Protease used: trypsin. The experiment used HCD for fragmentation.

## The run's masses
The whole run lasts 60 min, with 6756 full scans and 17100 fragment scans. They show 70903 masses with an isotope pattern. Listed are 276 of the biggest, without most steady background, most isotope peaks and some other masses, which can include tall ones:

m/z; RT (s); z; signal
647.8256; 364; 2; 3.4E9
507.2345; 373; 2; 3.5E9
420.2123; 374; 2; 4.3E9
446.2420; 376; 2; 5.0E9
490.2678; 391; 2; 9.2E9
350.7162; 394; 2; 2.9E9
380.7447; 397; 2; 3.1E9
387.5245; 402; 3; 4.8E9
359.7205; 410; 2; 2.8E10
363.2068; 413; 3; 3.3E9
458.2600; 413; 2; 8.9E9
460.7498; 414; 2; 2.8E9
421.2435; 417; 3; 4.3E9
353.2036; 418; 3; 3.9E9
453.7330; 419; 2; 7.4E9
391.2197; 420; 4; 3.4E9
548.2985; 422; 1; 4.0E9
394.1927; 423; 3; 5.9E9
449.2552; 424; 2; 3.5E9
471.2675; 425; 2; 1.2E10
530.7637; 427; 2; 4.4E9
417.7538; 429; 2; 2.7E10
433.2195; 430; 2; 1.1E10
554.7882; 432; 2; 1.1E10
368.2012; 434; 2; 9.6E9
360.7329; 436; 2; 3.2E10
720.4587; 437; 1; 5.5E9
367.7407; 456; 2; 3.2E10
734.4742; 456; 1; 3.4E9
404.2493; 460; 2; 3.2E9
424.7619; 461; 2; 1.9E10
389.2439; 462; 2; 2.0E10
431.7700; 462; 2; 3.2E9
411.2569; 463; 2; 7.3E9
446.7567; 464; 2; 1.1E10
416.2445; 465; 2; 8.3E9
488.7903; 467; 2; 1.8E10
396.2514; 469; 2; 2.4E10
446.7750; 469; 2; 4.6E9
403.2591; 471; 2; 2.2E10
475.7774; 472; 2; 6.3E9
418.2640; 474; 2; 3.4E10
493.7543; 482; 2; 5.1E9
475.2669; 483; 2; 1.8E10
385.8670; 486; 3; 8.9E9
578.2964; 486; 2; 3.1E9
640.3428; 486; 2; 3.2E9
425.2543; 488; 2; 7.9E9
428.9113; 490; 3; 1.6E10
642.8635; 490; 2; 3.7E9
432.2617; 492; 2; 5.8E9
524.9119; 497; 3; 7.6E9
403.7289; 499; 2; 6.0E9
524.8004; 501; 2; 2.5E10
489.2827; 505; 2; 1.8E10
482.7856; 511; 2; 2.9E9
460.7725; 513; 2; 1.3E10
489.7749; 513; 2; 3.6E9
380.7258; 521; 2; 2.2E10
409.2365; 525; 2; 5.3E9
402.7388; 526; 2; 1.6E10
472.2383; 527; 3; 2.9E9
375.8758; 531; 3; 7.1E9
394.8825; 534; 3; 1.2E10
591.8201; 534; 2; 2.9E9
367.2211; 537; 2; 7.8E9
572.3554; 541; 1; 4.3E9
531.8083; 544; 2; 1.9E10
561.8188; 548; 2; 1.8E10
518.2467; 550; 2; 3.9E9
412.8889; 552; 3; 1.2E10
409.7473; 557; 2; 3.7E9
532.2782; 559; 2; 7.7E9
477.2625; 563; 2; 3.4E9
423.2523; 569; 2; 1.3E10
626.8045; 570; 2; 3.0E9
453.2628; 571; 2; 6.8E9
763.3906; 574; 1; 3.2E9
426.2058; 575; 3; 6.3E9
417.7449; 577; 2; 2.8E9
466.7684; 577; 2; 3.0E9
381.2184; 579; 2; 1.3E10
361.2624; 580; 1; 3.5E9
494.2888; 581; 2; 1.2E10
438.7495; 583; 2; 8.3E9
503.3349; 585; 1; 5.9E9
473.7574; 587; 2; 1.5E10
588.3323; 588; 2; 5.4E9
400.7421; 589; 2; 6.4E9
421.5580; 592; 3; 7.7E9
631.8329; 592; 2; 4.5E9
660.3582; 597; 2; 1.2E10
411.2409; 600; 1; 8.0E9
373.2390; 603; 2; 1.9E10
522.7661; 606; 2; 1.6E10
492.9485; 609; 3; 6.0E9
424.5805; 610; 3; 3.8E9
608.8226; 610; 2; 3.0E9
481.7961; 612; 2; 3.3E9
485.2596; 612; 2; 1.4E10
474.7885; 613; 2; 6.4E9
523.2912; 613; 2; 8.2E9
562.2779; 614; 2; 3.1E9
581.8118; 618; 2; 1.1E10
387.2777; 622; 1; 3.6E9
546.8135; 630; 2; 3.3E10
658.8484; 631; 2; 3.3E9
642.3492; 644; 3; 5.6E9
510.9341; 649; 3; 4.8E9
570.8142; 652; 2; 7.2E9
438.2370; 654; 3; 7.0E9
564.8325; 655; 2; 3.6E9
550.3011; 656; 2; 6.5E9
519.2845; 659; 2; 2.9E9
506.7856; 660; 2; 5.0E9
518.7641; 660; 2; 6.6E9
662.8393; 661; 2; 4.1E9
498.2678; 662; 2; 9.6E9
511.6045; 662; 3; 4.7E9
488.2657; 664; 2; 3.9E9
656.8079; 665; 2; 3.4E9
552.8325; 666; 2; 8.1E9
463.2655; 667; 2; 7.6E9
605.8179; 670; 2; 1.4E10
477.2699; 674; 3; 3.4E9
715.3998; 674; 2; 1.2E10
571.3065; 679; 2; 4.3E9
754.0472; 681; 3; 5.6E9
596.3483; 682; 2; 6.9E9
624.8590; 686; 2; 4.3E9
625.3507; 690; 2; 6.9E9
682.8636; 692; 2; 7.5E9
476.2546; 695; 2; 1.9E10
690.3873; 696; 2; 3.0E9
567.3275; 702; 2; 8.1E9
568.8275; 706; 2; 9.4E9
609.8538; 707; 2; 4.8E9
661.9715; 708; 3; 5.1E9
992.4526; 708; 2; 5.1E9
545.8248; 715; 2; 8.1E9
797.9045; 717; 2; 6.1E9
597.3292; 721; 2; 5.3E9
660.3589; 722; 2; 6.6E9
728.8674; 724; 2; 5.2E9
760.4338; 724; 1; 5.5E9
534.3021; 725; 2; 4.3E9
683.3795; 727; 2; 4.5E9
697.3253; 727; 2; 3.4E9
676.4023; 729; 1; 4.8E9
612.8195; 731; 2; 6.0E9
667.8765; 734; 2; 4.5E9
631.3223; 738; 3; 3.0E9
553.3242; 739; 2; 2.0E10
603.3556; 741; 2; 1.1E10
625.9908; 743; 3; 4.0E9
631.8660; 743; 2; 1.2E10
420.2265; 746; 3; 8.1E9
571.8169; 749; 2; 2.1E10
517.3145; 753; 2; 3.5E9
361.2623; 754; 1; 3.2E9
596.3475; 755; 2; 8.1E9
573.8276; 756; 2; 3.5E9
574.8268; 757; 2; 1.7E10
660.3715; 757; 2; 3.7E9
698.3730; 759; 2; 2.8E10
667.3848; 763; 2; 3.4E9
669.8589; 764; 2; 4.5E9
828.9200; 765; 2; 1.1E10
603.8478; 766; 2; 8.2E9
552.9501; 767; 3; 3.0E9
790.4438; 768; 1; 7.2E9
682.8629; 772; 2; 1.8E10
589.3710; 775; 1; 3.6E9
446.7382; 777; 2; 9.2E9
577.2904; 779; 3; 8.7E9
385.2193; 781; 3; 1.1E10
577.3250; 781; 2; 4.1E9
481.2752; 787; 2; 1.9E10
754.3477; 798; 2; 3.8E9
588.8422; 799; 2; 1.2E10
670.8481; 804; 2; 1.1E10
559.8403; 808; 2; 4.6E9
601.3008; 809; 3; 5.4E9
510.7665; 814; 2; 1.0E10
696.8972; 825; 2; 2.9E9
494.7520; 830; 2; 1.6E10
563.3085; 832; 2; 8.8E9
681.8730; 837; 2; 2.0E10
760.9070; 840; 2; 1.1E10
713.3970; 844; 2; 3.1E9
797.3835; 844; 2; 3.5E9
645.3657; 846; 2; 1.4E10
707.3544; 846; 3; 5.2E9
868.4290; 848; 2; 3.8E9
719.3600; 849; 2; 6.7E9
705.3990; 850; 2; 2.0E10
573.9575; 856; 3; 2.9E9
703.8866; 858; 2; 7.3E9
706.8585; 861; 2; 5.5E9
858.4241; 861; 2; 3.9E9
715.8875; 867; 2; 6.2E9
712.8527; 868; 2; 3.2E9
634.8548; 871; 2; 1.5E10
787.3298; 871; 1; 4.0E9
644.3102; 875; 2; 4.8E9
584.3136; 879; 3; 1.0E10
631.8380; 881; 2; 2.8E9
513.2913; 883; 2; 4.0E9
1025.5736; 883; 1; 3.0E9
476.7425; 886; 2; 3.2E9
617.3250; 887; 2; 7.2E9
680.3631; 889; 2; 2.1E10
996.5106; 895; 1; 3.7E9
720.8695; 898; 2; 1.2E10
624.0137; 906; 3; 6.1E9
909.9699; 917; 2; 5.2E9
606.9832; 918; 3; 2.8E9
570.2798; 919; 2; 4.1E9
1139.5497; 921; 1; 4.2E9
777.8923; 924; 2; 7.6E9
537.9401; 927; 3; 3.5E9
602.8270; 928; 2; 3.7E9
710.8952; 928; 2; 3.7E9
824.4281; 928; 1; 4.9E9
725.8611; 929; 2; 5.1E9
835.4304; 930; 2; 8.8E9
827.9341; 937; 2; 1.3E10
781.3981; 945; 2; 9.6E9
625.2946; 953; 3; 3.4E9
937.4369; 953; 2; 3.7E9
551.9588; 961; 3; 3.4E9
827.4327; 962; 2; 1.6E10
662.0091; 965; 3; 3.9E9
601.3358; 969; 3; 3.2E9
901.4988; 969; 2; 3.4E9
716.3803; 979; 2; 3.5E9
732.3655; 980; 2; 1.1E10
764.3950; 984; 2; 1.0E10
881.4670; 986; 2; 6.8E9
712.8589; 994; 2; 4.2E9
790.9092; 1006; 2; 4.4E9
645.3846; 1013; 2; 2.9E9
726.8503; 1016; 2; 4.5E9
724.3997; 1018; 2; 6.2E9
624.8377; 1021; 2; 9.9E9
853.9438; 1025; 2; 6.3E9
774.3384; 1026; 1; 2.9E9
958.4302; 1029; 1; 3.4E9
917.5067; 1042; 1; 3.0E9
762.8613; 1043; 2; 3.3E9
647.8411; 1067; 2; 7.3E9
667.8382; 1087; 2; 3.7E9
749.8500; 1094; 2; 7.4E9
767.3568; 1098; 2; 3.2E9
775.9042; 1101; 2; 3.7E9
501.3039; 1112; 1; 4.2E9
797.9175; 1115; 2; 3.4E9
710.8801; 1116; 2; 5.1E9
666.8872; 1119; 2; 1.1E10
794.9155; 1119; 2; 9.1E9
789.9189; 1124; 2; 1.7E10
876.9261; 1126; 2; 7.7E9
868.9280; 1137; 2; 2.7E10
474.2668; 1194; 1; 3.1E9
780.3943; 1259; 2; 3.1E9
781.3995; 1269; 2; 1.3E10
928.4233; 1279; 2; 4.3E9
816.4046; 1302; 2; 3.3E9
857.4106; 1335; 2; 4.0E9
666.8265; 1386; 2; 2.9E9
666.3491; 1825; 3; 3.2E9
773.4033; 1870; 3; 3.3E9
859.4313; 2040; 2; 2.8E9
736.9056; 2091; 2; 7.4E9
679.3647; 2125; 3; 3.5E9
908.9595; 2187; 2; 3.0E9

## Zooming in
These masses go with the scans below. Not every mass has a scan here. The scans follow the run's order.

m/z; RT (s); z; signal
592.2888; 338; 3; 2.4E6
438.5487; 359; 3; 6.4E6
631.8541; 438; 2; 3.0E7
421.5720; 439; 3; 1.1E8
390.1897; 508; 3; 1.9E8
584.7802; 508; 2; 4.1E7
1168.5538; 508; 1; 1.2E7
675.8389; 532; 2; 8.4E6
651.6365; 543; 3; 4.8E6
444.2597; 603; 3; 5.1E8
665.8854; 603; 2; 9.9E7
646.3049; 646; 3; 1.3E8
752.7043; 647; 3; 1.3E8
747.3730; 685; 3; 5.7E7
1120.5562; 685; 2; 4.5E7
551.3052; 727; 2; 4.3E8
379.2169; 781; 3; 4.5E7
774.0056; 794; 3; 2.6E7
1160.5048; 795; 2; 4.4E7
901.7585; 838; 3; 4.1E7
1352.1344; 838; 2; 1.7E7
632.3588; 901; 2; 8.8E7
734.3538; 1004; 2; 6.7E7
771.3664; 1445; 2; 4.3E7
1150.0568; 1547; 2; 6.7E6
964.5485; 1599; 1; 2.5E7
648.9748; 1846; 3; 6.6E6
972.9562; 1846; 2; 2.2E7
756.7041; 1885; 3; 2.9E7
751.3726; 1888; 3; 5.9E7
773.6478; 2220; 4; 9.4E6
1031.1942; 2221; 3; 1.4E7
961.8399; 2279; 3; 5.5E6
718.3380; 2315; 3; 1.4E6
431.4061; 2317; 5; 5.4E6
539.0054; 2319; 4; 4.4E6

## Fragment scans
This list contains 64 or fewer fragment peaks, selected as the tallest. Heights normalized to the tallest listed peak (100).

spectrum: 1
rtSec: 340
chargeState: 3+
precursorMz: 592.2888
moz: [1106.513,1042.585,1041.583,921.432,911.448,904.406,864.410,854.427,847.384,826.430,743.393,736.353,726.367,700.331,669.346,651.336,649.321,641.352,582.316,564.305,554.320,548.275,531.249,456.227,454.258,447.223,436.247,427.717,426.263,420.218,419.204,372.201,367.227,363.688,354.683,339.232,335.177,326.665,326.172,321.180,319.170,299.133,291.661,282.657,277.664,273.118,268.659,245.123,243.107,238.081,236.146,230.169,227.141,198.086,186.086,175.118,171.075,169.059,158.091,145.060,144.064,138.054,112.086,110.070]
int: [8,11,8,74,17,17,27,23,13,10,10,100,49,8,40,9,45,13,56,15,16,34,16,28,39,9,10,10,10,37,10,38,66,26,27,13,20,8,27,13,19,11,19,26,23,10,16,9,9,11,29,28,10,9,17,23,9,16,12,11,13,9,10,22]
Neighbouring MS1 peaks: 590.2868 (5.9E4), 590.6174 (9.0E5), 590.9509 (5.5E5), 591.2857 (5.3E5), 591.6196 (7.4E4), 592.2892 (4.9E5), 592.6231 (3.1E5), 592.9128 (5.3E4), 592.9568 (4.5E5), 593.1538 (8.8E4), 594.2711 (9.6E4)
Assigned peaks: [(175.118, "y1"), (319.170, "y3"), (420.218, "y4"), (548.275, "y5"), (649.321, "y6"), (736.353, "y7"), (864.410, "y8"), (921.432, "y9"), (1106.513, "y11"), (367.227, "b1"), (454.258, "b2"), (582.316, "b3"), (291.661, "b3^2+"), (669.346, "b4"), (335.177, "b4^2+"), (726.367, "b5"), (363.688, "b5^2+"), (854.427, "b6"), (427.717, "b6^2+"), (911.448, "b7"), (456.227, "b7^2+"), (158.091, "y1-17"), (245.123, "y2-17"), (531.249, "y5-17"), (847.384, "y8-17"), (904.406, "y9-17"), (436.247, "b2-18"), (564.305, "b3-18"), (282.657, "b3-18^2+"), (651.336, "b4-18"), (326.172, "b4-18^2+"), (326.665, "b4-17^2+"), (354.683, "b5-18^2+"), (419.204, "b6-17^2+"), (447.223, "b7-18^2+"), (339.232, "a1"), (426.263, "a2"), (554.320, "a3"), (641.352, "a4"), (826.430, "a6"), (145.060, "int SG"), (186.086, "int GQ"), (243.107, "int GQG"), (273.118, "int QSG"), (110.070, "imm H"), (112.086, "imm R-17"), (230.169, "whole tag")]
Leading candidate: (+229.16)-HSQSGQGQSTQTGSR
Confidence: confident, 99%

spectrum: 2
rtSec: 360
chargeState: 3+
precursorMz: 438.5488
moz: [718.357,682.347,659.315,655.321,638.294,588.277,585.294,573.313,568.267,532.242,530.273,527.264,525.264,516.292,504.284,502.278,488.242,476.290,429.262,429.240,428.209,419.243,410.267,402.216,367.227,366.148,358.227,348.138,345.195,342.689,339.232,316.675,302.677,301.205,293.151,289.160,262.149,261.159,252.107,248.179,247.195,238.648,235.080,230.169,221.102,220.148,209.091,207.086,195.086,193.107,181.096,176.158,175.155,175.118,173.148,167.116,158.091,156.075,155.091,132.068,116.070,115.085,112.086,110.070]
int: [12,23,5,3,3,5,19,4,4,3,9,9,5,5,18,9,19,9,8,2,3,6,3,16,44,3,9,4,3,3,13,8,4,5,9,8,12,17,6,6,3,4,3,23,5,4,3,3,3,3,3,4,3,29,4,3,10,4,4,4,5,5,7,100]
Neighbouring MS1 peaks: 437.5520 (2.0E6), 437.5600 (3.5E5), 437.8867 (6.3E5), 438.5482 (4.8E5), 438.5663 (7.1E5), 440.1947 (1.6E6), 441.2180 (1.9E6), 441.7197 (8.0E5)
Assigned peaks: [(175.118, "y1"), (527.264, "y5"), (655.321, "y6"), (402.216, "b2"), (530.273, "b3"), (659.315, "b4"), (158.091, "y1-17"), (638.294, "y6-17"), (502.278, "a3"), (110.070, "imm H"), (112.086, "imm R-17"), (230.169, "whole tag")]
Leading candidate: (+229.16)-GDQEQGGTHR
Confidence: confident, 98%

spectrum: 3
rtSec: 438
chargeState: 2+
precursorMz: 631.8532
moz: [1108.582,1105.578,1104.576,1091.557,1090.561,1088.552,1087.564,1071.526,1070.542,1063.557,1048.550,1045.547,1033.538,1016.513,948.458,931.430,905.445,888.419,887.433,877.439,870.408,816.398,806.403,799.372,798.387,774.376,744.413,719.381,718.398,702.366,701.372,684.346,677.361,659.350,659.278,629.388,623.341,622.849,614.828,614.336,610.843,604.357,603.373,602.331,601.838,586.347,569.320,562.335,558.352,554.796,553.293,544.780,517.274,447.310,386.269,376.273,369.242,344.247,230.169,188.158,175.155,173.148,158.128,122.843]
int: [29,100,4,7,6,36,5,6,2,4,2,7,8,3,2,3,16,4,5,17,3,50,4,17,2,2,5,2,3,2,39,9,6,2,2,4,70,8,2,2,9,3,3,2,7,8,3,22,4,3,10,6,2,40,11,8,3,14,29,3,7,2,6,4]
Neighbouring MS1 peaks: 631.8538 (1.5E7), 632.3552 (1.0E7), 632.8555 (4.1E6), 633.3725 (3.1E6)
Assigned peaks: [(376.273, "y1"), (447.310, "y2"), (562.335, "y3"), (677.361, "y4"), (806.403, "y5"), (877.439, "y6"), (386.269, "b1"), (586.347, "b3"), (701.372, "b4"), (816.398, "b5"), (887.433, "b6"), (659.350, "y4-18"), (569.320, "b3-17"), (684.346, "b4-17"), (798.387, "b5-18"), (799.372, "b5-17"), (870.408, "b6-17"), (558.352, "a3"), (622.849, "parent-18^2+"), (623.341, "parent-17^2+"), (230.169, "whole tag")]
Leading candidate: (+229.16)-RAEDDAK(+229.16)
Confidence: confident, 99%

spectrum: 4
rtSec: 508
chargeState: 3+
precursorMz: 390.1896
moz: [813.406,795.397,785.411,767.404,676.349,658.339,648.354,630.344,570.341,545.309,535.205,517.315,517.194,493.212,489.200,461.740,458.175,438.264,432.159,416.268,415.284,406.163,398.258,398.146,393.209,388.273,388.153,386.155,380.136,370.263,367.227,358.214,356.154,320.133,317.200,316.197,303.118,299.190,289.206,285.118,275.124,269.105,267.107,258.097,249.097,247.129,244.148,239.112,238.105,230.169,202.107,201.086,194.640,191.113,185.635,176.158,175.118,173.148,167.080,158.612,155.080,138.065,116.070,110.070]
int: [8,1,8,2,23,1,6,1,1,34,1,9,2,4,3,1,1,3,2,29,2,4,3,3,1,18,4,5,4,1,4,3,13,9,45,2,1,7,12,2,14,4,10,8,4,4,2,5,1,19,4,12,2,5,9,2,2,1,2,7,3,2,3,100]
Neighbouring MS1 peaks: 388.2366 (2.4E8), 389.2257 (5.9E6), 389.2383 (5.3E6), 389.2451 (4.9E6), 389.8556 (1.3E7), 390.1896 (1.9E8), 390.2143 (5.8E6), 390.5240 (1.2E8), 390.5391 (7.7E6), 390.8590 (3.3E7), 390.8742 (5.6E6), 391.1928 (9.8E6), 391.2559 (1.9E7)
Assigned peaks: [(356.154, "y3"), (493.212, "y4"), (317.200, "b1"), (416.268, "b2"), (545.309, "b3"), (676.349, "b4"), (813.406, "b5"), (201.086, "y2-18"), (238.105, "y4-18^2+"), (398.258, "b2-18"), (658.339, "b4-18"), (795.397, "b5-18"), (289.206, "a1"), (388.273, "a2"), (517.315, "a3"), (648.354, "a4"), (785.411, "a5"), (239.112, "int HE-28"), (247.129, "int HH-28"), (249.097, "int HE-18"), (267.107, "int HE"), (269.105, "int MH"), (275.124, "int HH"), (380.136, "int EMH-18"), (398.146, "int EMH"), (406.163, "int MHH"), (535.205, "int EMHH"), (110.070, "imm H"), (230.169, "whole tag")]
Leading candidate: (+229.16)-SVEMHHEA
Confidence: probable, 95%

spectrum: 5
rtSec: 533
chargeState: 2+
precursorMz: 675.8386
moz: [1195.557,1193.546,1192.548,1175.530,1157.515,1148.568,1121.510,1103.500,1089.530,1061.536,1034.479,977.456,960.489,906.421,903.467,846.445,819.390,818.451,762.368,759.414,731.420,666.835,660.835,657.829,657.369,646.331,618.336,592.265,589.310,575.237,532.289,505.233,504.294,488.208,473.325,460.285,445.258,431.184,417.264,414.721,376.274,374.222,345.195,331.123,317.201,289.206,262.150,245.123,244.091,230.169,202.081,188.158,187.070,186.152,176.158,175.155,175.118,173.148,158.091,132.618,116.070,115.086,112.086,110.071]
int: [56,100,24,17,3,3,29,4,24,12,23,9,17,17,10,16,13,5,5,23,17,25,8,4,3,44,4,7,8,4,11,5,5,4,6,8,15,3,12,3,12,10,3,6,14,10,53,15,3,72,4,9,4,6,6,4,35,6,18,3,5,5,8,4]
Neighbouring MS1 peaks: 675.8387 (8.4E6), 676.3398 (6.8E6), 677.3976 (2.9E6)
Assigned peaks: [(175.118, "y1"), (262.150, "y2"), (505.233, "y5"), (592.265, "y6"), (762.368, "y8"), (819.390, "y9"), (906.421, "y10"), (977.456, "y11"), (1034.479, "y12"), (317.201, "b1"), (374.222, "b2"), (445.258, "b3"), (532.289, "b4"), (589.310, "b5"), (646.331, "b6"), (759.414, "b7"), (846.445, "b8"), (903.467, "b9"), (960.489, "b10"), (1089.530, "b11"), (158.091, "y1-17"), (245.123, "y2-17"), (431.184, "y4-17"), (488.208, "y5-17"), (575.237, "y6-17"), (289.206, "a1"), (417.264, "a3"), (504.294, "a4"), (618.336, "a6"), (731.420, "a7"), (818.451, "a8"), (1061.536, "a11"), (666.835, "parent-18^2+"), (187.070, "int GE"), (202.081, "int SGG"), (244.091, "int GGE"), (331.123, "int SGGE"), (112.086, "imm R-17"), (230.169, "whole tag")]
Leading candidate: (+229.16)-SGASGGLSGGESR
Confidence: confident, 99%

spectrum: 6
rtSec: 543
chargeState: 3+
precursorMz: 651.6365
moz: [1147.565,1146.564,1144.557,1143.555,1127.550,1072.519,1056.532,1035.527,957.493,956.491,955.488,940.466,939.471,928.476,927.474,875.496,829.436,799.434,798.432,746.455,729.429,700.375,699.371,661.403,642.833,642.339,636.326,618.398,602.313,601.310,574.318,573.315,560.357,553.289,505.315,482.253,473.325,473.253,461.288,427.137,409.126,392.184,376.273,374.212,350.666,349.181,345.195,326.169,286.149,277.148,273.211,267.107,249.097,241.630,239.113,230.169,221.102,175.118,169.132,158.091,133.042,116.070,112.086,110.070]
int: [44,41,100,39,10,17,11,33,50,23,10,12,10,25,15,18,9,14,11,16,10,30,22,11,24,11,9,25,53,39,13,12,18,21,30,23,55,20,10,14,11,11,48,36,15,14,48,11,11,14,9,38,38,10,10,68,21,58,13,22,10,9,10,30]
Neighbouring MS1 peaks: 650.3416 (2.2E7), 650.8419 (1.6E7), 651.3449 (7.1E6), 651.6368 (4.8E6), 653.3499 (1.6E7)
Assigned peaks: [(376.273, "y1"), (473.325, "y2"), (560.357, "y3"), (661.403, "y4"), (345.195, "b1"), (482.253, "b2"), (241.630, "b2^2+"), (553.289, "b3"), (277.148, "b3^2+"), (350.666, "b4^2+"), (636.326, "b4-64"), (392.184, "b5-18^2+"), (110.070, "imm H"), (133.042, "imm C(cam)"), (230.169, "whole tag")]
Leading candidate: (+229.16)-DHAM(+15.99)TTDDC(+57.02)TSPK(+229.16)
Confidence: confident, 99%

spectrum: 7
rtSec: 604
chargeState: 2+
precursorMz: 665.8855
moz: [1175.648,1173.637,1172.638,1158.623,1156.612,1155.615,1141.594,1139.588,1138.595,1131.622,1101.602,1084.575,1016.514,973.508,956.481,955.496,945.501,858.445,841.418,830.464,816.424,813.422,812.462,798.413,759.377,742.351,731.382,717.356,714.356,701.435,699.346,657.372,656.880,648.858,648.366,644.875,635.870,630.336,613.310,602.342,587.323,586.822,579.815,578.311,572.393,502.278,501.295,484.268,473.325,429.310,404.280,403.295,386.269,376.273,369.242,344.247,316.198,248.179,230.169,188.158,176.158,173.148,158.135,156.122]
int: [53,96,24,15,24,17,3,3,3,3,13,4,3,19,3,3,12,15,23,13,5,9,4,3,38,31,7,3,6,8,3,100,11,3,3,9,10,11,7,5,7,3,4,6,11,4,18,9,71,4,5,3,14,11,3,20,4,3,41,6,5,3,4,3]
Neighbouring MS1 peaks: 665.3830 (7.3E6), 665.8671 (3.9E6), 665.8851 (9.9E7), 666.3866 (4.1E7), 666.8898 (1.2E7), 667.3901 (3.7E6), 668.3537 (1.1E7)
Assigned peaks: [(376.273, "y1"), (473.325, "y2"), (572.393, "y3"), (701.435, "y4"), (945.501, "y6"), (386.269, "b1"), (501.295, "b2"), (630.336, "b3"), (759.377, "b4"), (858.445, "b5"), (955.496, "b6"), (812.462, "y5-18"), (484.268, "b2-17"), (613.310, "b3-17"), (742.351, "b4-17"), (841.418, "b5-17"), (602.342, "a3"), (731.382, "a4"), (656.880, "parent-18^2+"), (657.372, "parent-17^2+"), (230.169, "whole tag")]
Leading candidate: (+229.16)-RDEEVPK(+229.16)
Confidence: confident, 99%

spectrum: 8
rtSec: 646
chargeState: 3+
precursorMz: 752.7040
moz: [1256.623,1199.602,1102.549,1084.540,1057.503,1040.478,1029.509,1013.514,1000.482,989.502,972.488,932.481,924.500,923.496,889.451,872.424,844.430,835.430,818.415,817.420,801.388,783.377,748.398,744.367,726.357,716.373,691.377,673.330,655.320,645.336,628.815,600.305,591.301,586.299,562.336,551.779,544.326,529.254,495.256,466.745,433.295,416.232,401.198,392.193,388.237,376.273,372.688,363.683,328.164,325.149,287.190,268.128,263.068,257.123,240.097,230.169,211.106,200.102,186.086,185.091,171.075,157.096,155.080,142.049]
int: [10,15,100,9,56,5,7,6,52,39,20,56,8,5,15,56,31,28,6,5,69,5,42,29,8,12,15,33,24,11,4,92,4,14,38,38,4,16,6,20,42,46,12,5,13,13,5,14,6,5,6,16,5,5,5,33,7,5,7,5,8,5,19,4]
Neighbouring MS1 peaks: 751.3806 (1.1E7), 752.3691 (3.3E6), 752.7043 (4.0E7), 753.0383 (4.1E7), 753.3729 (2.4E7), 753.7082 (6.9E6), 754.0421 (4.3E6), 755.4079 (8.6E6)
Assigned peaks: [(376.273, "y1"), (433.295, "y2"), (562.336, "y3"), (691.377, "y4"), (748.398, "y5"), (835.430, "y6"), (932.481, "y7"), (466.745, "y7^2+"), (989.502, "y8"), (495.256, "y8^2+"), (1102.549, "y9"), (551.779, "y9^2+"), (1199.602, "y10"), (600.305, "y10^2+"), (1256.623, "y11"), (628.815, "y11^2+"), (287.190, "b1"), (416.232, "b2"), (586.299, "b4"), (673.330, "b5"), (744.367, "b6"), (801.388, "b7"), (872.424, "b8"), (1000.482, "b9"), (1057.503, "b10"), (544.326, "y3-18"), (817.420, "y6-18"), (1084.540, "y9-18"), (591.301, "y10-18^2+"), (655.320, "b5-18"), (726.357, "b6-18"), (783.377, "b7-18"), (1040.478, "b10-17"), (388.237, "a2"), (645.336, "a5"), (716.373, "a6"), (844.430, "a8"), (972.488, "a9"), (1029.509, "a10"), (155.080, "int GP"), (157.096, "int PS-28"), (171.075, "int P(+15.99)G"), (185.091, "int PS"), (186.086, "int QG"), (200.102, "int AQ"), (211.106, "int PP(+15.99)"), (257.123, "int GAQ"), (268.128, "int GPP(+15.99)"), (325.149, "int GPP(+15.99)G"), (230.169, "whole tag")]
Leading candidate: (+229.16)-GEP(+15.99)GSAGAQGPP(+15.99)GPSGEEGK(+229.16)
Confidence: likely, 75%

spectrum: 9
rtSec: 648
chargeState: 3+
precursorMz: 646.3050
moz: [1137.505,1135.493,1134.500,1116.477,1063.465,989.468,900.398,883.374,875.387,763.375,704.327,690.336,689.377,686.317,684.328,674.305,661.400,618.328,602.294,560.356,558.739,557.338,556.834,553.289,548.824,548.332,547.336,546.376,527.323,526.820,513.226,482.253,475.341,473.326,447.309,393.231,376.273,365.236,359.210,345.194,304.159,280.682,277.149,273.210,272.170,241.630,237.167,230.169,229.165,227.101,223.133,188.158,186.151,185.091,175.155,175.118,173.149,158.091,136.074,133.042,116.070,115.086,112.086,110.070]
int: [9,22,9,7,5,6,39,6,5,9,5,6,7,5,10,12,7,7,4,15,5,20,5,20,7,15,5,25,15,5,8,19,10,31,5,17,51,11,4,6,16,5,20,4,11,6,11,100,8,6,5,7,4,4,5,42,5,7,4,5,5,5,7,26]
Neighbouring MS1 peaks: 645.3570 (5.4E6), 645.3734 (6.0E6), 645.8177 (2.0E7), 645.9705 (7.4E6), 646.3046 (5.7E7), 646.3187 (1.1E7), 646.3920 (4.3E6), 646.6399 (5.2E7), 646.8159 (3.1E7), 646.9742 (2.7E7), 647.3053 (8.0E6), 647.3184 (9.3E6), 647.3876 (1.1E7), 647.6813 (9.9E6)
Compared with scan 6, this peptide measures about 15.99 Da lighter. The peaks in common include scan 6's b2, b2^2+, b3, b3^2+, y1, y2, y3 and y4.
Assigned peaks: [(376.273, "y1"), (473.326, "y2"), (237.167, "y2^2+"), (560.356, "y3"), (280.682, "y3^2+"), (661.400, "y4"), (345.194, "b1"), (482.253, "b2"), (241.630, "b2^2+"), (553.289, "b3"), (277.149, "b3^2+"), (684.328, "b4"), (1116.477, "b8"), (558.739, "b8^2+"), (272.170, "y3-17^2+"), (110.070, "imm H"), (133.042, "imm C(cam)"), (230.169, "whole tag")]
Leading candidate: (+229.16)-DHAMTTDDC(+57.02)TSPK(+229.16)
Confidence: confident, 99%

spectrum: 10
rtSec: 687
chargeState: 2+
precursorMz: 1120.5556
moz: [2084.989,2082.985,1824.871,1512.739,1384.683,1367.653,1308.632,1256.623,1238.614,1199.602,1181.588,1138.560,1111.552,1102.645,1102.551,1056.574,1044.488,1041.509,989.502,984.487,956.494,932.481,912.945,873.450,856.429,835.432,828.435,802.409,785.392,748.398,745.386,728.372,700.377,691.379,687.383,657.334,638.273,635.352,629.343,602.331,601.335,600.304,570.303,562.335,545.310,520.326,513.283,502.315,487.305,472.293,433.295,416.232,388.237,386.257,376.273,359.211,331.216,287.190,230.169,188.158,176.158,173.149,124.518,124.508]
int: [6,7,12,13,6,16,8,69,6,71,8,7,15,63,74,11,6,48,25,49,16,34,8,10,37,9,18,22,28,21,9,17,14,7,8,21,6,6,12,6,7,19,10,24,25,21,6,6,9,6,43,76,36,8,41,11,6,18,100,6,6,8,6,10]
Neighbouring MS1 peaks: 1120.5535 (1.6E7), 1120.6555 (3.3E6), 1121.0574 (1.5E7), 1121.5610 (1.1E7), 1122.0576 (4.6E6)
Assigned peaks: [(376.273, "y1"), (433.295, "y2"), (562.335, "y3"), (691.379, "y4"), (748.398, "y5"), (835.432, "y6"), (932.481, "y7"), (989.502, "y8"), (1102.551, "y9"), (1199.602, "y10"), (600.304, "y10^2+"), (1256.623, "y11"), (1384.683, "y12"), (1512.739, "y14"), (1824.871, "y18"), (912.945, "y18^2+"), (287.190, "b1"), (416.232, "b2"), (513.283, "b3"), (570.303, "b4"), (657.334, "b5"), (728.372, "b6"), (785.392, "b7"), (856.429, "b8"), (984.487, "b9"), (1041.509, "b10"), (1138.560, "b11"), (1308.632, "b13"), (545.310, "y3-17"), (1181.588, "y10-18"), (1238.614, "y11-18"), (1367.653, "y12-17"), (388.237, "a2"), (629.343, "a5"), (700.377, "a6"), (828.435, "a8"), (956.494, "a9"), (1111.552, "parent-18^2+"), (230.169, "whole tag")]
Leading candidate: (+229.16)-GEPGSAGAQGPP(+15.99)GPSGEEGK(+229.16)
Confidence: probable, 90%

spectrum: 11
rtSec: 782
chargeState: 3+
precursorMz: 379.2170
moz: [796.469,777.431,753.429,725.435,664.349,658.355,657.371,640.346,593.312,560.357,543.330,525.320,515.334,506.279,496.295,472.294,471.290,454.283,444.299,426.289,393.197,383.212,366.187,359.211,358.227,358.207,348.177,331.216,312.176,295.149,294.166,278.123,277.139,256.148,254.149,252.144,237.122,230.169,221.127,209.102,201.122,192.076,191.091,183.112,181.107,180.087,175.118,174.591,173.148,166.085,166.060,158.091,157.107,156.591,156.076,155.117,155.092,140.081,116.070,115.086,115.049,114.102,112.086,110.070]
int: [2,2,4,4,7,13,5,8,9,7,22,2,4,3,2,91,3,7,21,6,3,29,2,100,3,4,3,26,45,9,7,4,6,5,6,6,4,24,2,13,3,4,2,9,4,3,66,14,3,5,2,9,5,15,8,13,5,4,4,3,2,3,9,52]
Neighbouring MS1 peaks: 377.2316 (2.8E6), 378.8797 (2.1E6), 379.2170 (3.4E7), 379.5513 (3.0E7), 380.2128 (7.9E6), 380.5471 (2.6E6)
Assigned peaks: [(175.118, "y1"), (312.176, "y2"), (156.591, "y2^2+"), (383.212, "y3"), (496.295, "y4"), (593.312, "y5"), (664.349, "y6"), (777.431, "y7"), (359.211, "b1"), (472.294, "b2"), (543.330, "b3"), (640.346, "b4"), (753.429, "b5"), (157.107, "y1-18"), (158.091, "y1-17"), (294.166, "y2-18"), (295.149, "y2-17"), (366.187, "y3-17"), (454.283, "b2-18"), (525.320, "b3-18"), (331.216, "a1"), (444.299, "a2"), (515.334, "a3"), (725.435, "a5"), (181.107, "int AH-28"), (209.102, "int AH"), (110.070, "imm H"), (112.086, "imm R-17"), (230.169, "whole tag")]
Leading candidate: (+229.16)-ELAD(-18.01)IAHR
Confidence: probable, 85%

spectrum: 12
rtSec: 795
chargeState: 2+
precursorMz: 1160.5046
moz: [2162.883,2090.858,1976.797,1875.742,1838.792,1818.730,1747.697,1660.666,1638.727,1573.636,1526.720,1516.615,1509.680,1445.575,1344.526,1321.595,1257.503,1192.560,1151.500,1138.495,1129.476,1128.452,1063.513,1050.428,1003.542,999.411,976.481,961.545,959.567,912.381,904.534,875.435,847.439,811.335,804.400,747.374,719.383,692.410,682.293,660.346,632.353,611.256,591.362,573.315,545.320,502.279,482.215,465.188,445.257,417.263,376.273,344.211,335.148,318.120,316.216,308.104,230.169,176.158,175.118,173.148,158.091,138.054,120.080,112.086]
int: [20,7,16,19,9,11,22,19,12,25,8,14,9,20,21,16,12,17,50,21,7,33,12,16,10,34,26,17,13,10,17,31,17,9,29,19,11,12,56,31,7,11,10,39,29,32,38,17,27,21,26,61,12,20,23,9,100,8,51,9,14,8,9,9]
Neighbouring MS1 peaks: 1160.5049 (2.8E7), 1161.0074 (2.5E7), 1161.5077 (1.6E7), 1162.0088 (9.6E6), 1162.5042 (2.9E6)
Assigned peaks: [(175.118, "y1"), (335.148, "y2"), (482.215, "y3"), (611.256, "y4"), (682.293, "y5"), (811.335, "y6"), (912.381, "y7"), (999.411, "y8"), (1128.452, "y9"), (1257.503, "y10"), (1344.526, "y11"), (1445.575, "y12"), (1516.615, "y13"), (1573.636, "y14"), (1660.666, "y15"), (1747.697, "y16"), (1818.730, "y17"), (1875.742, "y18"), (1976.797, "y19"), (344.211, "b1"), (445.257, "b2"), (502.279, "b3"), (573.315, "b4"), (660.346, "b5"), (747.374, "b6"), (804.400, "b7"), (875.435, "b8"), (976.481, "b9"), (1063.513, "b10"), (1192.560, "b11"), (1321.595, "b12"), (1509.680, "b14"), (1638.727, "b15"), (1838.792, "b17"), (158.091, "y1-17"), (318.120, "y2-17"), (465.188, "y3-17"), (316.216, "a1"), (417.263, "a2"), (545.320, "a4"), (632.353, "a5"), (719.383, "a6"), (847.439, "a8"), (1151.500, "parent-18^2+"), (308.104, "int FC(+57.02)"), (112.086, "imm R-17"), (120.080, "imm F"), (230.169, "whole tag")]
Leading candidate: (+229.16)-NTGASSGATSEESTEAEFC(+57.02)R
Confidence: confident, 99%

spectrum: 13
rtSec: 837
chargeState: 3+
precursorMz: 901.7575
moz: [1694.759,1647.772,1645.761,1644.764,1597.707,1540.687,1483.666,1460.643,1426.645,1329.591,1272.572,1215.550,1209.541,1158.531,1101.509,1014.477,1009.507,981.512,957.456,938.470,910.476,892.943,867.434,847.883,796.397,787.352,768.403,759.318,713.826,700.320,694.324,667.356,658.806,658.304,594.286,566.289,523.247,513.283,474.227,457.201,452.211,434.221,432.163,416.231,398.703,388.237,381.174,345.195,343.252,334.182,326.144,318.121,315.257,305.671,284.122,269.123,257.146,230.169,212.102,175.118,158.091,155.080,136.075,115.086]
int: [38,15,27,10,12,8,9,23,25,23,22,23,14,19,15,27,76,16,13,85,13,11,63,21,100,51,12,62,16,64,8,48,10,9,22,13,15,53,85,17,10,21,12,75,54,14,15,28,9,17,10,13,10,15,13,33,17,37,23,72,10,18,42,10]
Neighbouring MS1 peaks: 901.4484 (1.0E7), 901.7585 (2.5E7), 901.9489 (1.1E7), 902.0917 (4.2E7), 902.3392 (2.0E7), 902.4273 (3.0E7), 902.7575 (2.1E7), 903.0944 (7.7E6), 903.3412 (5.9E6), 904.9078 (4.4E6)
Assigned peaks: [(175.118, "y1"), (474.227, "y4"), (700.320, "y6"), (787.352, "y7"), (957.456, "y9"), (1014.477, "y10"), (1101.509, "y11"), (1158.531, "y12"), (1215.550, "y13"), (1272.572, "y14"), (1329.591, "y15"), (1426.645, "y16"), (713.826, "y16^2+"), (1483.666, "y17"), (1540.687, "y18"), (1597.707, "y19"), (1694.759, "y20"), (847.883, "y20^2+"), (345.195, "b1"), (416.231, "b2"), (513.283, "b3"), (667.356, "b5"), (796.397, "b6"), (867.434, "b7"), (938.470, "b8"), (1009.507, "b9"), (158.091, "y1-17"), (457.201, "y4-17"), (388.237, "a2"), (768.403, "a6"), (910.476, "a8"), (981.512, "a9"), (155.080, "int PG"), (212.102, "int PGG"), (269.123, "int PGGG"), (284.122, "int PGE"), (326.144, "int PGGGG"), (381.174, "int PPGE"), (452.211, "int PPGEA"), (523.247, "int PPGEAA"), (230.169, "whole tag")]
Leading candidate: (+229.16)-DAPPGEAAAPGGGPGGGGSGGLSPEPSDR
Confidence: confident, 99%

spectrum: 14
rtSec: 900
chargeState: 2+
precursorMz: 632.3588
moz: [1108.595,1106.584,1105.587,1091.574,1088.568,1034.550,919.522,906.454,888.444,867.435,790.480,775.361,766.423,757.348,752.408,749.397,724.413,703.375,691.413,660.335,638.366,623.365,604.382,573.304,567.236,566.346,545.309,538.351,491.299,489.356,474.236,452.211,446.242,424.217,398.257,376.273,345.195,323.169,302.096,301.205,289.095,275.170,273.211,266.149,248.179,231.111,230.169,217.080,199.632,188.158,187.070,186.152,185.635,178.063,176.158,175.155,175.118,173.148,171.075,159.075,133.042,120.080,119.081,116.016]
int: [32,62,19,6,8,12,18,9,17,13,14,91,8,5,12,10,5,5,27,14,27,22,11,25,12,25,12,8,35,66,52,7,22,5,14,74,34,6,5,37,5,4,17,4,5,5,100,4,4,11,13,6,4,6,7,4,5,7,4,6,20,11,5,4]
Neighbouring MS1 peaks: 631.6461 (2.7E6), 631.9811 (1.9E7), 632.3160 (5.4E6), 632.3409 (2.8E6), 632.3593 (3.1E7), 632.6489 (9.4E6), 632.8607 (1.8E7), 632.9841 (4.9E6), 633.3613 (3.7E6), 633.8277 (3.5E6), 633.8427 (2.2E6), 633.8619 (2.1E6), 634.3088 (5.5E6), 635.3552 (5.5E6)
Assigned peaks: [(376.273, "y1"), (489.356, "y2"), (604.382, "y3"), (691.413, "y4"), (790.480, "y5"), (919.522, "y6"), (345.195, "b1"), (474.236, "b2"), (573.304, "b3"), (660.335, "b4"), (775.361, "b5"), (888.444, "b6"), (757.348, "b5-18"), (446.242, "a2"), (545.309, "a3"), (230.169, "whole tag")]
Leading candidate: (+229.16)-DEVSDLK(+229.16)
Confidence: confident, 99%

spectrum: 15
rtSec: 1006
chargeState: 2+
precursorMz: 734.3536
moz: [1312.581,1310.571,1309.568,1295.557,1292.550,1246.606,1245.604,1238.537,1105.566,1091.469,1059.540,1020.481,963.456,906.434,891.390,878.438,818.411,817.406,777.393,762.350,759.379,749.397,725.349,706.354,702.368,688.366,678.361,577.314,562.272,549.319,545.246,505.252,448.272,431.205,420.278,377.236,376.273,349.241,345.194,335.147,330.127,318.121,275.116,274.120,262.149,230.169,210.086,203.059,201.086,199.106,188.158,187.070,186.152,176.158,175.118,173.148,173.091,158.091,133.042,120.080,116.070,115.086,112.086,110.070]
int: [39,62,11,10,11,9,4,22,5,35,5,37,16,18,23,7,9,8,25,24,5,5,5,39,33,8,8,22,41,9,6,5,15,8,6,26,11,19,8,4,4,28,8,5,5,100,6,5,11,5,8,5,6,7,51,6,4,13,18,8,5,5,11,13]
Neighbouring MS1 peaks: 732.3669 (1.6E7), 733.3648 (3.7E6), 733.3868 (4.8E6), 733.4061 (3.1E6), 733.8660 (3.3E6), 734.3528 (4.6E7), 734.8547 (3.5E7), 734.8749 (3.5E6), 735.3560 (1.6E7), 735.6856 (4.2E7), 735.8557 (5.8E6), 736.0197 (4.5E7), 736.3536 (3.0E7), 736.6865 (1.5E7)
Assigned peaks: [(175.118, "y1"), (335.147, "y2"), (505.252, "y4"), (562.272, "y5"), (762.350, "y7"), (891.390, "y8"), (1091.469, "y10"), (377.236, "b1"), (448.272, "b2"), (577.314, "b3"), (706.354, "b4"), (777.393, "b5"), (906.434, "b6"), (963.456, "b7"), (1020.481, "b8"), (158.091, "y1-17"), (318.121, "y2-17"), (431.205, "y3-17"), (545.246, "y5-17"), (759.379, "b5-18"), (349.241, "a1"), (420.278, "a2"), (549.319, "a3"), (678.361, "a4"), (749.397, "a5"), (878.438, "a6"), (725.349, "parent-18^2+"), (173.091, "int AE-28"), (187.070, "int EG"), (201.086, "int AE"), (274.120, "int LC(+57.02)"), (330.127, "int AEE"), (112.086, "imm R-17"), (120.080, "imm F"), (133.042, "imm C(cam)"), (230.169, "whole tag")]
Leading candidate: (+229.16)-FAEEAEGGLC(+57.02)R
Confidence: confident, 99%

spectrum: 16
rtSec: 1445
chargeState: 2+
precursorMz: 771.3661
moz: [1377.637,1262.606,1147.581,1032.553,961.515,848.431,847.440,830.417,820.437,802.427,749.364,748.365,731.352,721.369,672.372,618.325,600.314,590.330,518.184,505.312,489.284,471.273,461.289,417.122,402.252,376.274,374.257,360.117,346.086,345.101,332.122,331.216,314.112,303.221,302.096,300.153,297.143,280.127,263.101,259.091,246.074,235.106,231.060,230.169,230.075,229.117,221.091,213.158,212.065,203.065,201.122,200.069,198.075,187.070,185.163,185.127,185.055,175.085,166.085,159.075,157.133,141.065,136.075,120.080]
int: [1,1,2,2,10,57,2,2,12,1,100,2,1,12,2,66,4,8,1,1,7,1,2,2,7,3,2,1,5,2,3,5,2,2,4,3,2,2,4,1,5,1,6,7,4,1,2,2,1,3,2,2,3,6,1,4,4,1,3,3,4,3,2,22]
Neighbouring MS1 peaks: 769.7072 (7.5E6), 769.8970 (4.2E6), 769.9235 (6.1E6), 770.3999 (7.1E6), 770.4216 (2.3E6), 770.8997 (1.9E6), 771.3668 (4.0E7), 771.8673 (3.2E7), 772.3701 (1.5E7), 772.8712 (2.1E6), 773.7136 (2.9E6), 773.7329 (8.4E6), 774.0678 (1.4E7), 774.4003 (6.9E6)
Assigned peaks: [(166.085, "y1"), (280.127, "y2"), (331.216, "b1"), (402.252, "b2"), (489.284, "b3"), (618.325, "b4"), (749.364, "b5"), (848.431, "b6"), (961.515, "b7"), (1032.553, "b8"), (1147.581, "b9"), (1262.606, "b10"), (263.101, "y2-17"), (471.273, "b3-18"), (600.314, "b4-18"), (731.352, "b5-18"), (830.417, "b6-18"), (303.221, "a1"), (374.257, "a2"), (461.289, "a3"), (590.330, "a4"), (721.369, "a5"), (820.437, "a6"), (141.065, "int AS-18"), (157.133, "int LA-28"), (159.075, "int AS"), (185.127, "int LA"), (185.163, "int VL-28"), (187.070, "int AD"), (203.065, "int DD-28"), (213.158, "int VL"), (230.075, "int DN"), (231.060, "int DD"), (300.153, "int LAD"), (302.096, "int ADD"), (345.101, "int DDN"), (120.080, "imm F"), (230.169, "whole tag")]
Leading candidate: (+229.16)-TASEMVLADDNF
Confidence: confident, 99%

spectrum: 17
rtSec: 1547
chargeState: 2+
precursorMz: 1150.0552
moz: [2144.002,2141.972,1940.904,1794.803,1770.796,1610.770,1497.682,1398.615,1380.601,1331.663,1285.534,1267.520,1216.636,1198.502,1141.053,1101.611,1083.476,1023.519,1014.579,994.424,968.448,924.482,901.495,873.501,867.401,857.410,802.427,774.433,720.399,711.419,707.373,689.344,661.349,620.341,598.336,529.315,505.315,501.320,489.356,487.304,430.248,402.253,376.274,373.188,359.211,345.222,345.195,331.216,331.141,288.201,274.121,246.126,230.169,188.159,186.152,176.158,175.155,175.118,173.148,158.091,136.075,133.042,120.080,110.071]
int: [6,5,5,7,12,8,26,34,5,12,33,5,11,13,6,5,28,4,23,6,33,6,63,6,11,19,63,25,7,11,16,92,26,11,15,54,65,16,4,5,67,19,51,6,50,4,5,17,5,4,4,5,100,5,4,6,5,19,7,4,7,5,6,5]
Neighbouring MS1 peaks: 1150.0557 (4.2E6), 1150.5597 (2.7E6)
Assigned peaks: [(376.274, "y1"), (505.315, "y2"), (620.341, "y3"), (707.373, "y4"), (867.401, "y5"), (968.448, "y6"), (1083.476, "y7"), (1198.502, "y8"), (1285.534, "y9"), (1398.615, "y10"), (1497.682, "y11"), (1610.770, "y12"), (1770.796, "y13"), (1940.904, "y15"), (359.211, "b1"), (430.248, "b2"), (529.315, "b3"), (689.344, "b4"), (802.427, "b5"), (901.495, "b6"), (1014.579, "b7"), (1101.611, "b8"), (1216.636, "b9"), (1331.663, "b10"), (1794.803, "b14"), (487.304, "y2-18"), (1267.520, "y9-18"), (1380.601, "y10-18"), (331.216, "a1"), (402.253, "a2"), (501.320, "a3"), (661.349, "a4"), (774.433, "a5"), (873.501, "a6"), (1141.053, "parent-18^2+"), (246.126, "int C(+57.02)I-28"), (274.121, "int C(+57.02)I"), (331.141, "int AVC(+57.02)"), (373.188, "int VC(+57.02)I"), (133.042, "imm C(cam)"), (230.169, "whole tag")]
Leading candidate: (+229.16)-EAVC(+57.02)IVLSDDTC(+57.02)SDEK(+229.16)
Confidence: confident, 99%

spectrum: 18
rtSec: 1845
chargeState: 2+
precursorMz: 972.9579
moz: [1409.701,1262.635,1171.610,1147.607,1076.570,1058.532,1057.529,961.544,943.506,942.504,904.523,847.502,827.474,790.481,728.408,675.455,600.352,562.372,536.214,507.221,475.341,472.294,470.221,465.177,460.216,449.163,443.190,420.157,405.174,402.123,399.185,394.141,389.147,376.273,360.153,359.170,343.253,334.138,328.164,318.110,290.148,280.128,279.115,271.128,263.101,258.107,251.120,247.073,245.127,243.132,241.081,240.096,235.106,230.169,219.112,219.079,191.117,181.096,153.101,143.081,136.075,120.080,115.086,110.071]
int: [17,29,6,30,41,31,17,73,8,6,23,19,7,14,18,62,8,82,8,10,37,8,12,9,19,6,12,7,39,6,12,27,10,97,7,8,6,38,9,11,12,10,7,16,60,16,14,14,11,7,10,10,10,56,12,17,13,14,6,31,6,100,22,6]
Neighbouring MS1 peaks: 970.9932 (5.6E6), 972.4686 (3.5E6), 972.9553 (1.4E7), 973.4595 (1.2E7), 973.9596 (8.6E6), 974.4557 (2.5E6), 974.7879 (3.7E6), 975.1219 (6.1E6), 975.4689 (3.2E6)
Assigned peaks: [(376.273, "y1"), (475.341, "y2"), (562.372, "y3"), (675.455, "y4"), (790.481, "y5"), (847.502, "y6"), (904.523, "y7"), (961.544, "y8"), (1076.570, "y9"), (1147.607, "y10"), (1262.635, "y11"), (1409.701, "y12"), (143.081, "b2"), (290.148, "b3"), (405.174, "b4"), (536.214, "b5"), (115.086, "a2"), (191.117, "int AF-28"), (219.079, "int DM-28"), (219.112, "int AF"), (235.106, "int FD-28"), (247.073, "int DM"), (251.120, "int MF-28"), (263.101, "int FD"), (279.115, "int MF"), (334.138, "int AFD"), (394.141, "int FDM"), (449.163, "int FDAD"), (465.177, "int AFDM"), (120.080, "imm F"), (230.169, "whole tag")]
Leading candidate: AAFDMFDADGGGDISVK(+229.16)
Confidence: confident, 99%

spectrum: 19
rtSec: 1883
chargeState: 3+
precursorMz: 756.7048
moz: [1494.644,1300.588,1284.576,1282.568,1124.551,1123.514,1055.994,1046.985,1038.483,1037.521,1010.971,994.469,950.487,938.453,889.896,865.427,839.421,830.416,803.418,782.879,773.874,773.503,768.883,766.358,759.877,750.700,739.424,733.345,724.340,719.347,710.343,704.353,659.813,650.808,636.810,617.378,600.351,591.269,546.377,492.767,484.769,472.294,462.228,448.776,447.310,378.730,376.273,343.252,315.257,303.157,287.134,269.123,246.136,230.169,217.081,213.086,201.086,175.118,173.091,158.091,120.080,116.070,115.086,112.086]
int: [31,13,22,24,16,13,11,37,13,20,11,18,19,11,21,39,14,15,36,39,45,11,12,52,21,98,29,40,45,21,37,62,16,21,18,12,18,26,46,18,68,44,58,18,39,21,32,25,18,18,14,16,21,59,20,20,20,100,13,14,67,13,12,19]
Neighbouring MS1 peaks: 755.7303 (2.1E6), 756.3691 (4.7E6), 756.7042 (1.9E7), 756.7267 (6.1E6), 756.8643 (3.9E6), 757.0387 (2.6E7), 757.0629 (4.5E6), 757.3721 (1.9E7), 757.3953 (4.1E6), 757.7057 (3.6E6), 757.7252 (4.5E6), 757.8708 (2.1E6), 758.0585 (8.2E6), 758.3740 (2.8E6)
Assigned peaks: [(175.118, "y1"), (462.228, "y4"), (591.269, "y5"), (704.353, "y6"), (803.418, "y7"), (950.487, "y8"), (1037.521, "y9"), (1124.551, "y10"), (1284.576, "y11"), (343.252, "b1"), (472.294, "b2"), (600.351, "b3"), (378.730, "b4^2+"), (492.767, "b6^2+"), (659.813, "b9^2+"), (733.345, "b10^2+"), (782.879, "b11^2+"), (839.421, "b12^2+"), (158.091, "y1-17"), (287.134, "y2-17"), (1494.644, "y13-18"), (889.896, "y15-18^2+"), (739.424, "b4-17"), (650.808, "b9-18^2+"), (724.340, "b10-18^2+"), (773.874, "b11-18^2+"), (830.416, "b12-18^2+"), (938.453, "b14-18^2+"), (1038.483, "b16-18^2+"), (315.257, "a1"), (750.700, "parent-18^3+"), (173.091, "int AE-28"), (201.086, "int AE"), (217.081, "int ES"), (112.086, "imm R-17"), (120.080, "imm F"), (230.169, "whole tag")]
Leading candidate: (+229.16)-IEQRP(+15.99)DC(+57.02)SSFVIESAER
Confidence: likely, 75%

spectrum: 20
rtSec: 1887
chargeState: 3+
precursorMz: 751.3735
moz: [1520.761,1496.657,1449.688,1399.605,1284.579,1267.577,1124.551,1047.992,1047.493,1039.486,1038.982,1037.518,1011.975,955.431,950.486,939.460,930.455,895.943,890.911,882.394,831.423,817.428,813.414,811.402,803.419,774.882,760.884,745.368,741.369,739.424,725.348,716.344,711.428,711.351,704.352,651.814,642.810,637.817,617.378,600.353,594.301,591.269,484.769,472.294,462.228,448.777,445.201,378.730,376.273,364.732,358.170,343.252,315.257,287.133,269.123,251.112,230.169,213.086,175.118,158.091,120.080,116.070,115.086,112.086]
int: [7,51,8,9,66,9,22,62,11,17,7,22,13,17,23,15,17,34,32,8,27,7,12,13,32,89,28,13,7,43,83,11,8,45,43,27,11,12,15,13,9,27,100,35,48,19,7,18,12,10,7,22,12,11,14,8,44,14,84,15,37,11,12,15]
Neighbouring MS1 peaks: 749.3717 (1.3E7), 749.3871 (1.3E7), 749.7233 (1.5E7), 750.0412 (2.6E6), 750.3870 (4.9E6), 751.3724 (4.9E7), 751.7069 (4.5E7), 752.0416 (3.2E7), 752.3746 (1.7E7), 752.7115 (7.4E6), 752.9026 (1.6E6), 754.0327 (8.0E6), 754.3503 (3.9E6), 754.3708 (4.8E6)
Assigned peaks: [(175.118, "y1"), (462.228, "y4"), (591.269, "y5"), (704.352, "y6"), (803.419, "y7"), (950.486, "y8"), (1037.518, "y9"), (1124.551, "y10"), (1284.579, "y11"), (1399.605, "y12"), (1496.657, "y13"), (890.911, "y15^2+"), (955.431, "y16^2+"), (343.252, "b1"), (472.294, "b2"), (600.353, "b3"), (378.730, "b4^2+"), (484.769, "b6^2+"), (651.814, "b9^2+"), (1449.688, "b10"), (725.348, "b10^2+"), (774.882, "b11^2+"), (831.423, "b12^2+"), (895.943, "b13^2+"), (939.460, "b14^2+"), (158.091, "y1-17"), (287.133, "y2-17"), (358.170, "y3-17"), (445.201, "y4-17"), (882.394, "y15-17^2+"), (739.424, "b4-17"), (642.810, "b9-18^2+"), (716.344, "b10-18^2+"), (930.455, "b14-18^2+"), (315.257, "a1"), (745.368, "parent-18^3+"), (213.086, "int PD"), (112.086, "imm R-17"), (120.080, "imm F"), (230.169, "whole tag")]
Leading candidate: (+229.16)-IEQRPDC(+57.02)SSFVIESAER
Confidence: confident, 99%

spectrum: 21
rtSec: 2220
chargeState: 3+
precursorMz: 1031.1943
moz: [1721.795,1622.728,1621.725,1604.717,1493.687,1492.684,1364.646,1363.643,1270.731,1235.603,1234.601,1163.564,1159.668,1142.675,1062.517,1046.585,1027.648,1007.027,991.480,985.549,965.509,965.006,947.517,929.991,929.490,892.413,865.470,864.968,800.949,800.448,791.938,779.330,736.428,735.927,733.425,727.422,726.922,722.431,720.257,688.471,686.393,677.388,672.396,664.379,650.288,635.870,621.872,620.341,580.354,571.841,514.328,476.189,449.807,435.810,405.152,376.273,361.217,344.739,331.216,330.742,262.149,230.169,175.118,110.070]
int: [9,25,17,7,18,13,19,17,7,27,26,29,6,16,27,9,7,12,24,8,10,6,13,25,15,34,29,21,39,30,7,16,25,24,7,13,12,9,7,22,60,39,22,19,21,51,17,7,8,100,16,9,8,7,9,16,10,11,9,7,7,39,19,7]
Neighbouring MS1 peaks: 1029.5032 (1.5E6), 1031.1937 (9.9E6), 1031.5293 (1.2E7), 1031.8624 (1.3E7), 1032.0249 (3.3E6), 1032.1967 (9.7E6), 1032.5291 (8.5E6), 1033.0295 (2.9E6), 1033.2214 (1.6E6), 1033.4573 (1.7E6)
Assigned peaks: [(175.118, "y1"), (262.149, "y2"), (361.217, "y3"), (650.288, "y5"), (779.330, "y6"), (892.413, "y7"), (991.480, "y8"), (1062.517, "y9"), (1163.564, "y10"), (1234.601, "y11"), (1363.643, "y12"), (1492.684, "y13"), (1621.725, "y14"), (331.216, "b1"), (688.471, "b2"), (344.739, "b2^2+"), (449.807, "b4^2+"), (1027.648, "b5"), (514.328, "b5^2+"), (1142.675, "b6"), (571.841, "b6^2+"), (1270.731, "b7"), (635.870, "b7^2+"), (686.393, "b8^2+"), (735.927, "b9^2+"), (800.448, "b10^2+"), (864.968, "b11^2+"), (929.490, "b12^2+"), (965.006, "b13^2+"), (677.388, "b8-18^2+"), (726.922, "b9-18^2+"), (791.938, "b10-17^2+"), (1007.027, "b14-17^2+"), (230.169, "whole tag"), (727.422, "b9-18^2+ iso1"), (736.428, "b9^2+ iso1"), (800.949, "b10^2+ iso1"), (865.470, "b11^2+ iso1"), (929.991, "b12^2+ iso1"), (965.509, "b13^2+ iso1"), (1235.603, "y11 iso1"), (1364.646, "y12 iso1"), (1493.687, "y13 iso1"), (1622.728, "y14 iso1")]
Leading candidate: (+229.16)-TK(+229.16)PLEDQTVEEEATAVLEC(+57.02)EVSR
Confidence: confident, 99%

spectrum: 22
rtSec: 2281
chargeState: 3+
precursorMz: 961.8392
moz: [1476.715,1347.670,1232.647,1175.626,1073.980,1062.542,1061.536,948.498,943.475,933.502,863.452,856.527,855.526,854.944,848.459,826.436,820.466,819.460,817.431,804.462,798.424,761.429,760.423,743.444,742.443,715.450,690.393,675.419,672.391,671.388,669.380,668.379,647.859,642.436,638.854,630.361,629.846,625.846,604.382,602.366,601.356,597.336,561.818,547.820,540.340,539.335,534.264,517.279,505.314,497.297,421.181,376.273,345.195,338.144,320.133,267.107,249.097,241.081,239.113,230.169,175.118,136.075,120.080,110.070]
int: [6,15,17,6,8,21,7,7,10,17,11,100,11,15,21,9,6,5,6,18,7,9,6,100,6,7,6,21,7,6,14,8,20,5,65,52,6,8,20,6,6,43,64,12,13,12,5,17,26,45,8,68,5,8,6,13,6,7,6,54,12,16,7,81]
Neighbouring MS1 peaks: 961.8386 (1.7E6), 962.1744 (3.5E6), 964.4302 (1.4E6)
Assigned peaks: [(376.273, "y1"), (505.314, "y2"), (604.382, "y3"), (675.419, "y4"), (804.462, "y5"), (933.502, "y6"), (1062.542, "y7"), (1175.626, "y8"), (1232.647, "y9"), (1347.670, "y10"), (1476.715, "y11"), (345.195, "b1"), (517.279, "b3"), (630.361, "b4"), (743.444, "b5"), (856.527, "b6"), (497.297, "b7^2+"), (561.818, "b8^2+"), (597.336, "b9^2+"), (647.859, "b10^2+"), (826.436, "b13^2+"), (854.944, "b14^2+"), (638.854, "b10-18^2+"), (817.431, "b13-18^2+"), (602.366, "a4"), (715.450, "a5"), (239.113, "int HE-28"), (249.097, "int HE-18"), (267.107, "int HE"), (320.133, "int HEA-18"), (338.144, "int HEA"), (110.070, "imm H"), (230.169, "whole tag")]
Leading candidate: (+229.16)-DATLLIHEATLEDGLEEEAVEK(+229.16)
Confidence: confident, 99%

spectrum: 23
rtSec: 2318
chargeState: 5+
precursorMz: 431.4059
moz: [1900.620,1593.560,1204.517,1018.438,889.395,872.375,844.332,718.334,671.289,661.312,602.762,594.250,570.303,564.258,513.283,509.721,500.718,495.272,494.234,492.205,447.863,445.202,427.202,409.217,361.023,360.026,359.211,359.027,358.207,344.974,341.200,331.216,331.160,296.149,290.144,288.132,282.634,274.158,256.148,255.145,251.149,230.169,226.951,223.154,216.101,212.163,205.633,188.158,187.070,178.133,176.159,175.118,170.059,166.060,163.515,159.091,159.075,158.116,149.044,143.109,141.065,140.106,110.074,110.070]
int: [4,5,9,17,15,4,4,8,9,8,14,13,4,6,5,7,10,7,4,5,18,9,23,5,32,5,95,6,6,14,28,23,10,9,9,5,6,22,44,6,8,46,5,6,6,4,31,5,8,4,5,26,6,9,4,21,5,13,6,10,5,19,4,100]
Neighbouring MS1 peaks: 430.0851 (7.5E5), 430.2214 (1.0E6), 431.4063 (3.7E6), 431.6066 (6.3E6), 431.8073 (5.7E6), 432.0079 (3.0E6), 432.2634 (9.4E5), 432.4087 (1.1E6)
Assigned peaks: [(175.118, "y1"), (290.144, "y2"), (427.202, "y3"), (564.258, "y4"), (282.634, "y4^2+"), (661.312, "y5"), (331.160, "y5^2+"), (718.334, "y6"), (889.395, "y8"), (445.202, "y8^2+"), (1018.438, "y9"), (509.721, "y9^2+"), (1204.517, "y10"), (602.762, "y10^2+"), (671.289, "y11^2+"), (447.863, "y11^3+"), (359.211, "b1"), (513.283, "b3"), (570.303, "b4"), (872.375, "y8-17"), (500.718, "y9-18^2+"), (594.250, "y10-17^2+"), (495.272, "b3-18"), (331.216, "a1"), (159.075, "int GE-28"), (187.070, "int GE"), (223.154, "int LH-28"), (251.149, "int LH"), (110.070, "imm H"), (159.091, "imm W"), (230.169, "whole tag")]
Leading candidate: (+229.16)-EPGGELHWEGNGPHHDR
Confidence: confident, 99%

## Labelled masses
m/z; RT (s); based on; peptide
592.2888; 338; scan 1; (+229.16)-HSQSGQGQSTQTGSR
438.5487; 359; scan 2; (+229.16)-GDQEQGGTHR
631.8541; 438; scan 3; (+229.16)-RAEDDAK(+229.16)
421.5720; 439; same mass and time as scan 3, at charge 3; (+229.16)-RAEDDAK(+229.16)
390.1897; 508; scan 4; (+229.16)-SVEMHHEA
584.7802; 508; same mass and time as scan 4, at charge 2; (+229.16)-SVEMHHEA
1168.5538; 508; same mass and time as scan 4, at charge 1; (+229.16)-SVEMHHEA
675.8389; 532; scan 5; (+229.16)-SGASGGLSGGESR
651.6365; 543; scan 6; (+229.16)-DHAM(+15.99)TTDDC(+57.02)TSPK(+229.16)
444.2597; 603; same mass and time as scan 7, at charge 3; (+229.16)-RDEEVPK(+229.16)
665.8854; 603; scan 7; (+229.16)-RDEEVPK(+229.16)
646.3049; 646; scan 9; (+229.16)-DHAMTTDDC(+57.02)TSPK(+229.16)
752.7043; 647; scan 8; (+229.16)-GEP(+15.99)GSAGAQGPP(+15.99)GPSGEEGK(+229.16) (uncertain)
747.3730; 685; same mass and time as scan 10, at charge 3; (+229.16)-GEPGSAGAQGPP(+15.99)GPSGEEGK(+229.16)
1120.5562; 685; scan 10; (+229.16)-GEPGSAGAQGPP(+15.99)GPSGEEGK(+229.16)
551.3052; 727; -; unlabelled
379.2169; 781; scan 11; (+229.16)-ELAD(-18.01)IAHR
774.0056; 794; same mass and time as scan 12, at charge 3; (+229.16)-NTGASSGATSEESTEAEFC(+57.02)R
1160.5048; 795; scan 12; (+229.16)-NTGASSGATSEESTEAEFC(+57.02)R
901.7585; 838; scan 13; (+229.16)-DAPPGEAAAPGGGPGGGGSGGLSPEPSDR
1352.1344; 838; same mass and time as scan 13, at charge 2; (+229.16)-DAPPGEAAAPGGGPGGGGSGGLSPEPSDR
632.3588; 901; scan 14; (+229.16)-DEVSDLK(+229.16)
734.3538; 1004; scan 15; (+229.16)-FAEEAEGGLC(+57.02)R
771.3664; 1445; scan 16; (+229.16)-TASEMVLADDNF
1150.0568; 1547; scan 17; (+229.16)-EAVC(+57.02)IVLSDDTC(+57.02)SDEK(+229.16)
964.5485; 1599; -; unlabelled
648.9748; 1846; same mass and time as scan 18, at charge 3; AAFDMFDADGGGDISVK(+229.16)
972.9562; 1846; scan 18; AAFDMFDADGGGDISVK(+229.16)
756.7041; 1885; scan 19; (+229.16)-IEQRP(+15.99)DC(+57.02)SSFVIESAER (uncertain)
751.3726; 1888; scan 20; (+229.16)-IEQRPDC(+57.02)SSFVIESAER
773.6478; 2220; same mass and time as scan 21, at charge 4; (+229.16)-TK(+229.16)PLEDQTVEEEATAVLEC(+57.02)EVSR
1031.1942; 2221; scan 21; (+229.16)-TK(+229.16)PLEDQTVEEEATAVLEC(+57.02)EVSR
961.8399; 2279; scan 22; (+229.16)-DATLLIHEATLEDGLEEEAVEK(+229.16)
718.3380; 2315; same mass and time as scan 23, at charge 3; (+229.16)-EPGGELHWEGNGPHHDR
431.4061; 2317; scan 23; (+229.16)-EPGGELHWEGNGPHHDR
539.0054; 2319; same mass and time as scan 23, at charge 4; (+229.16)-EPGGELHWEGNGPHHDR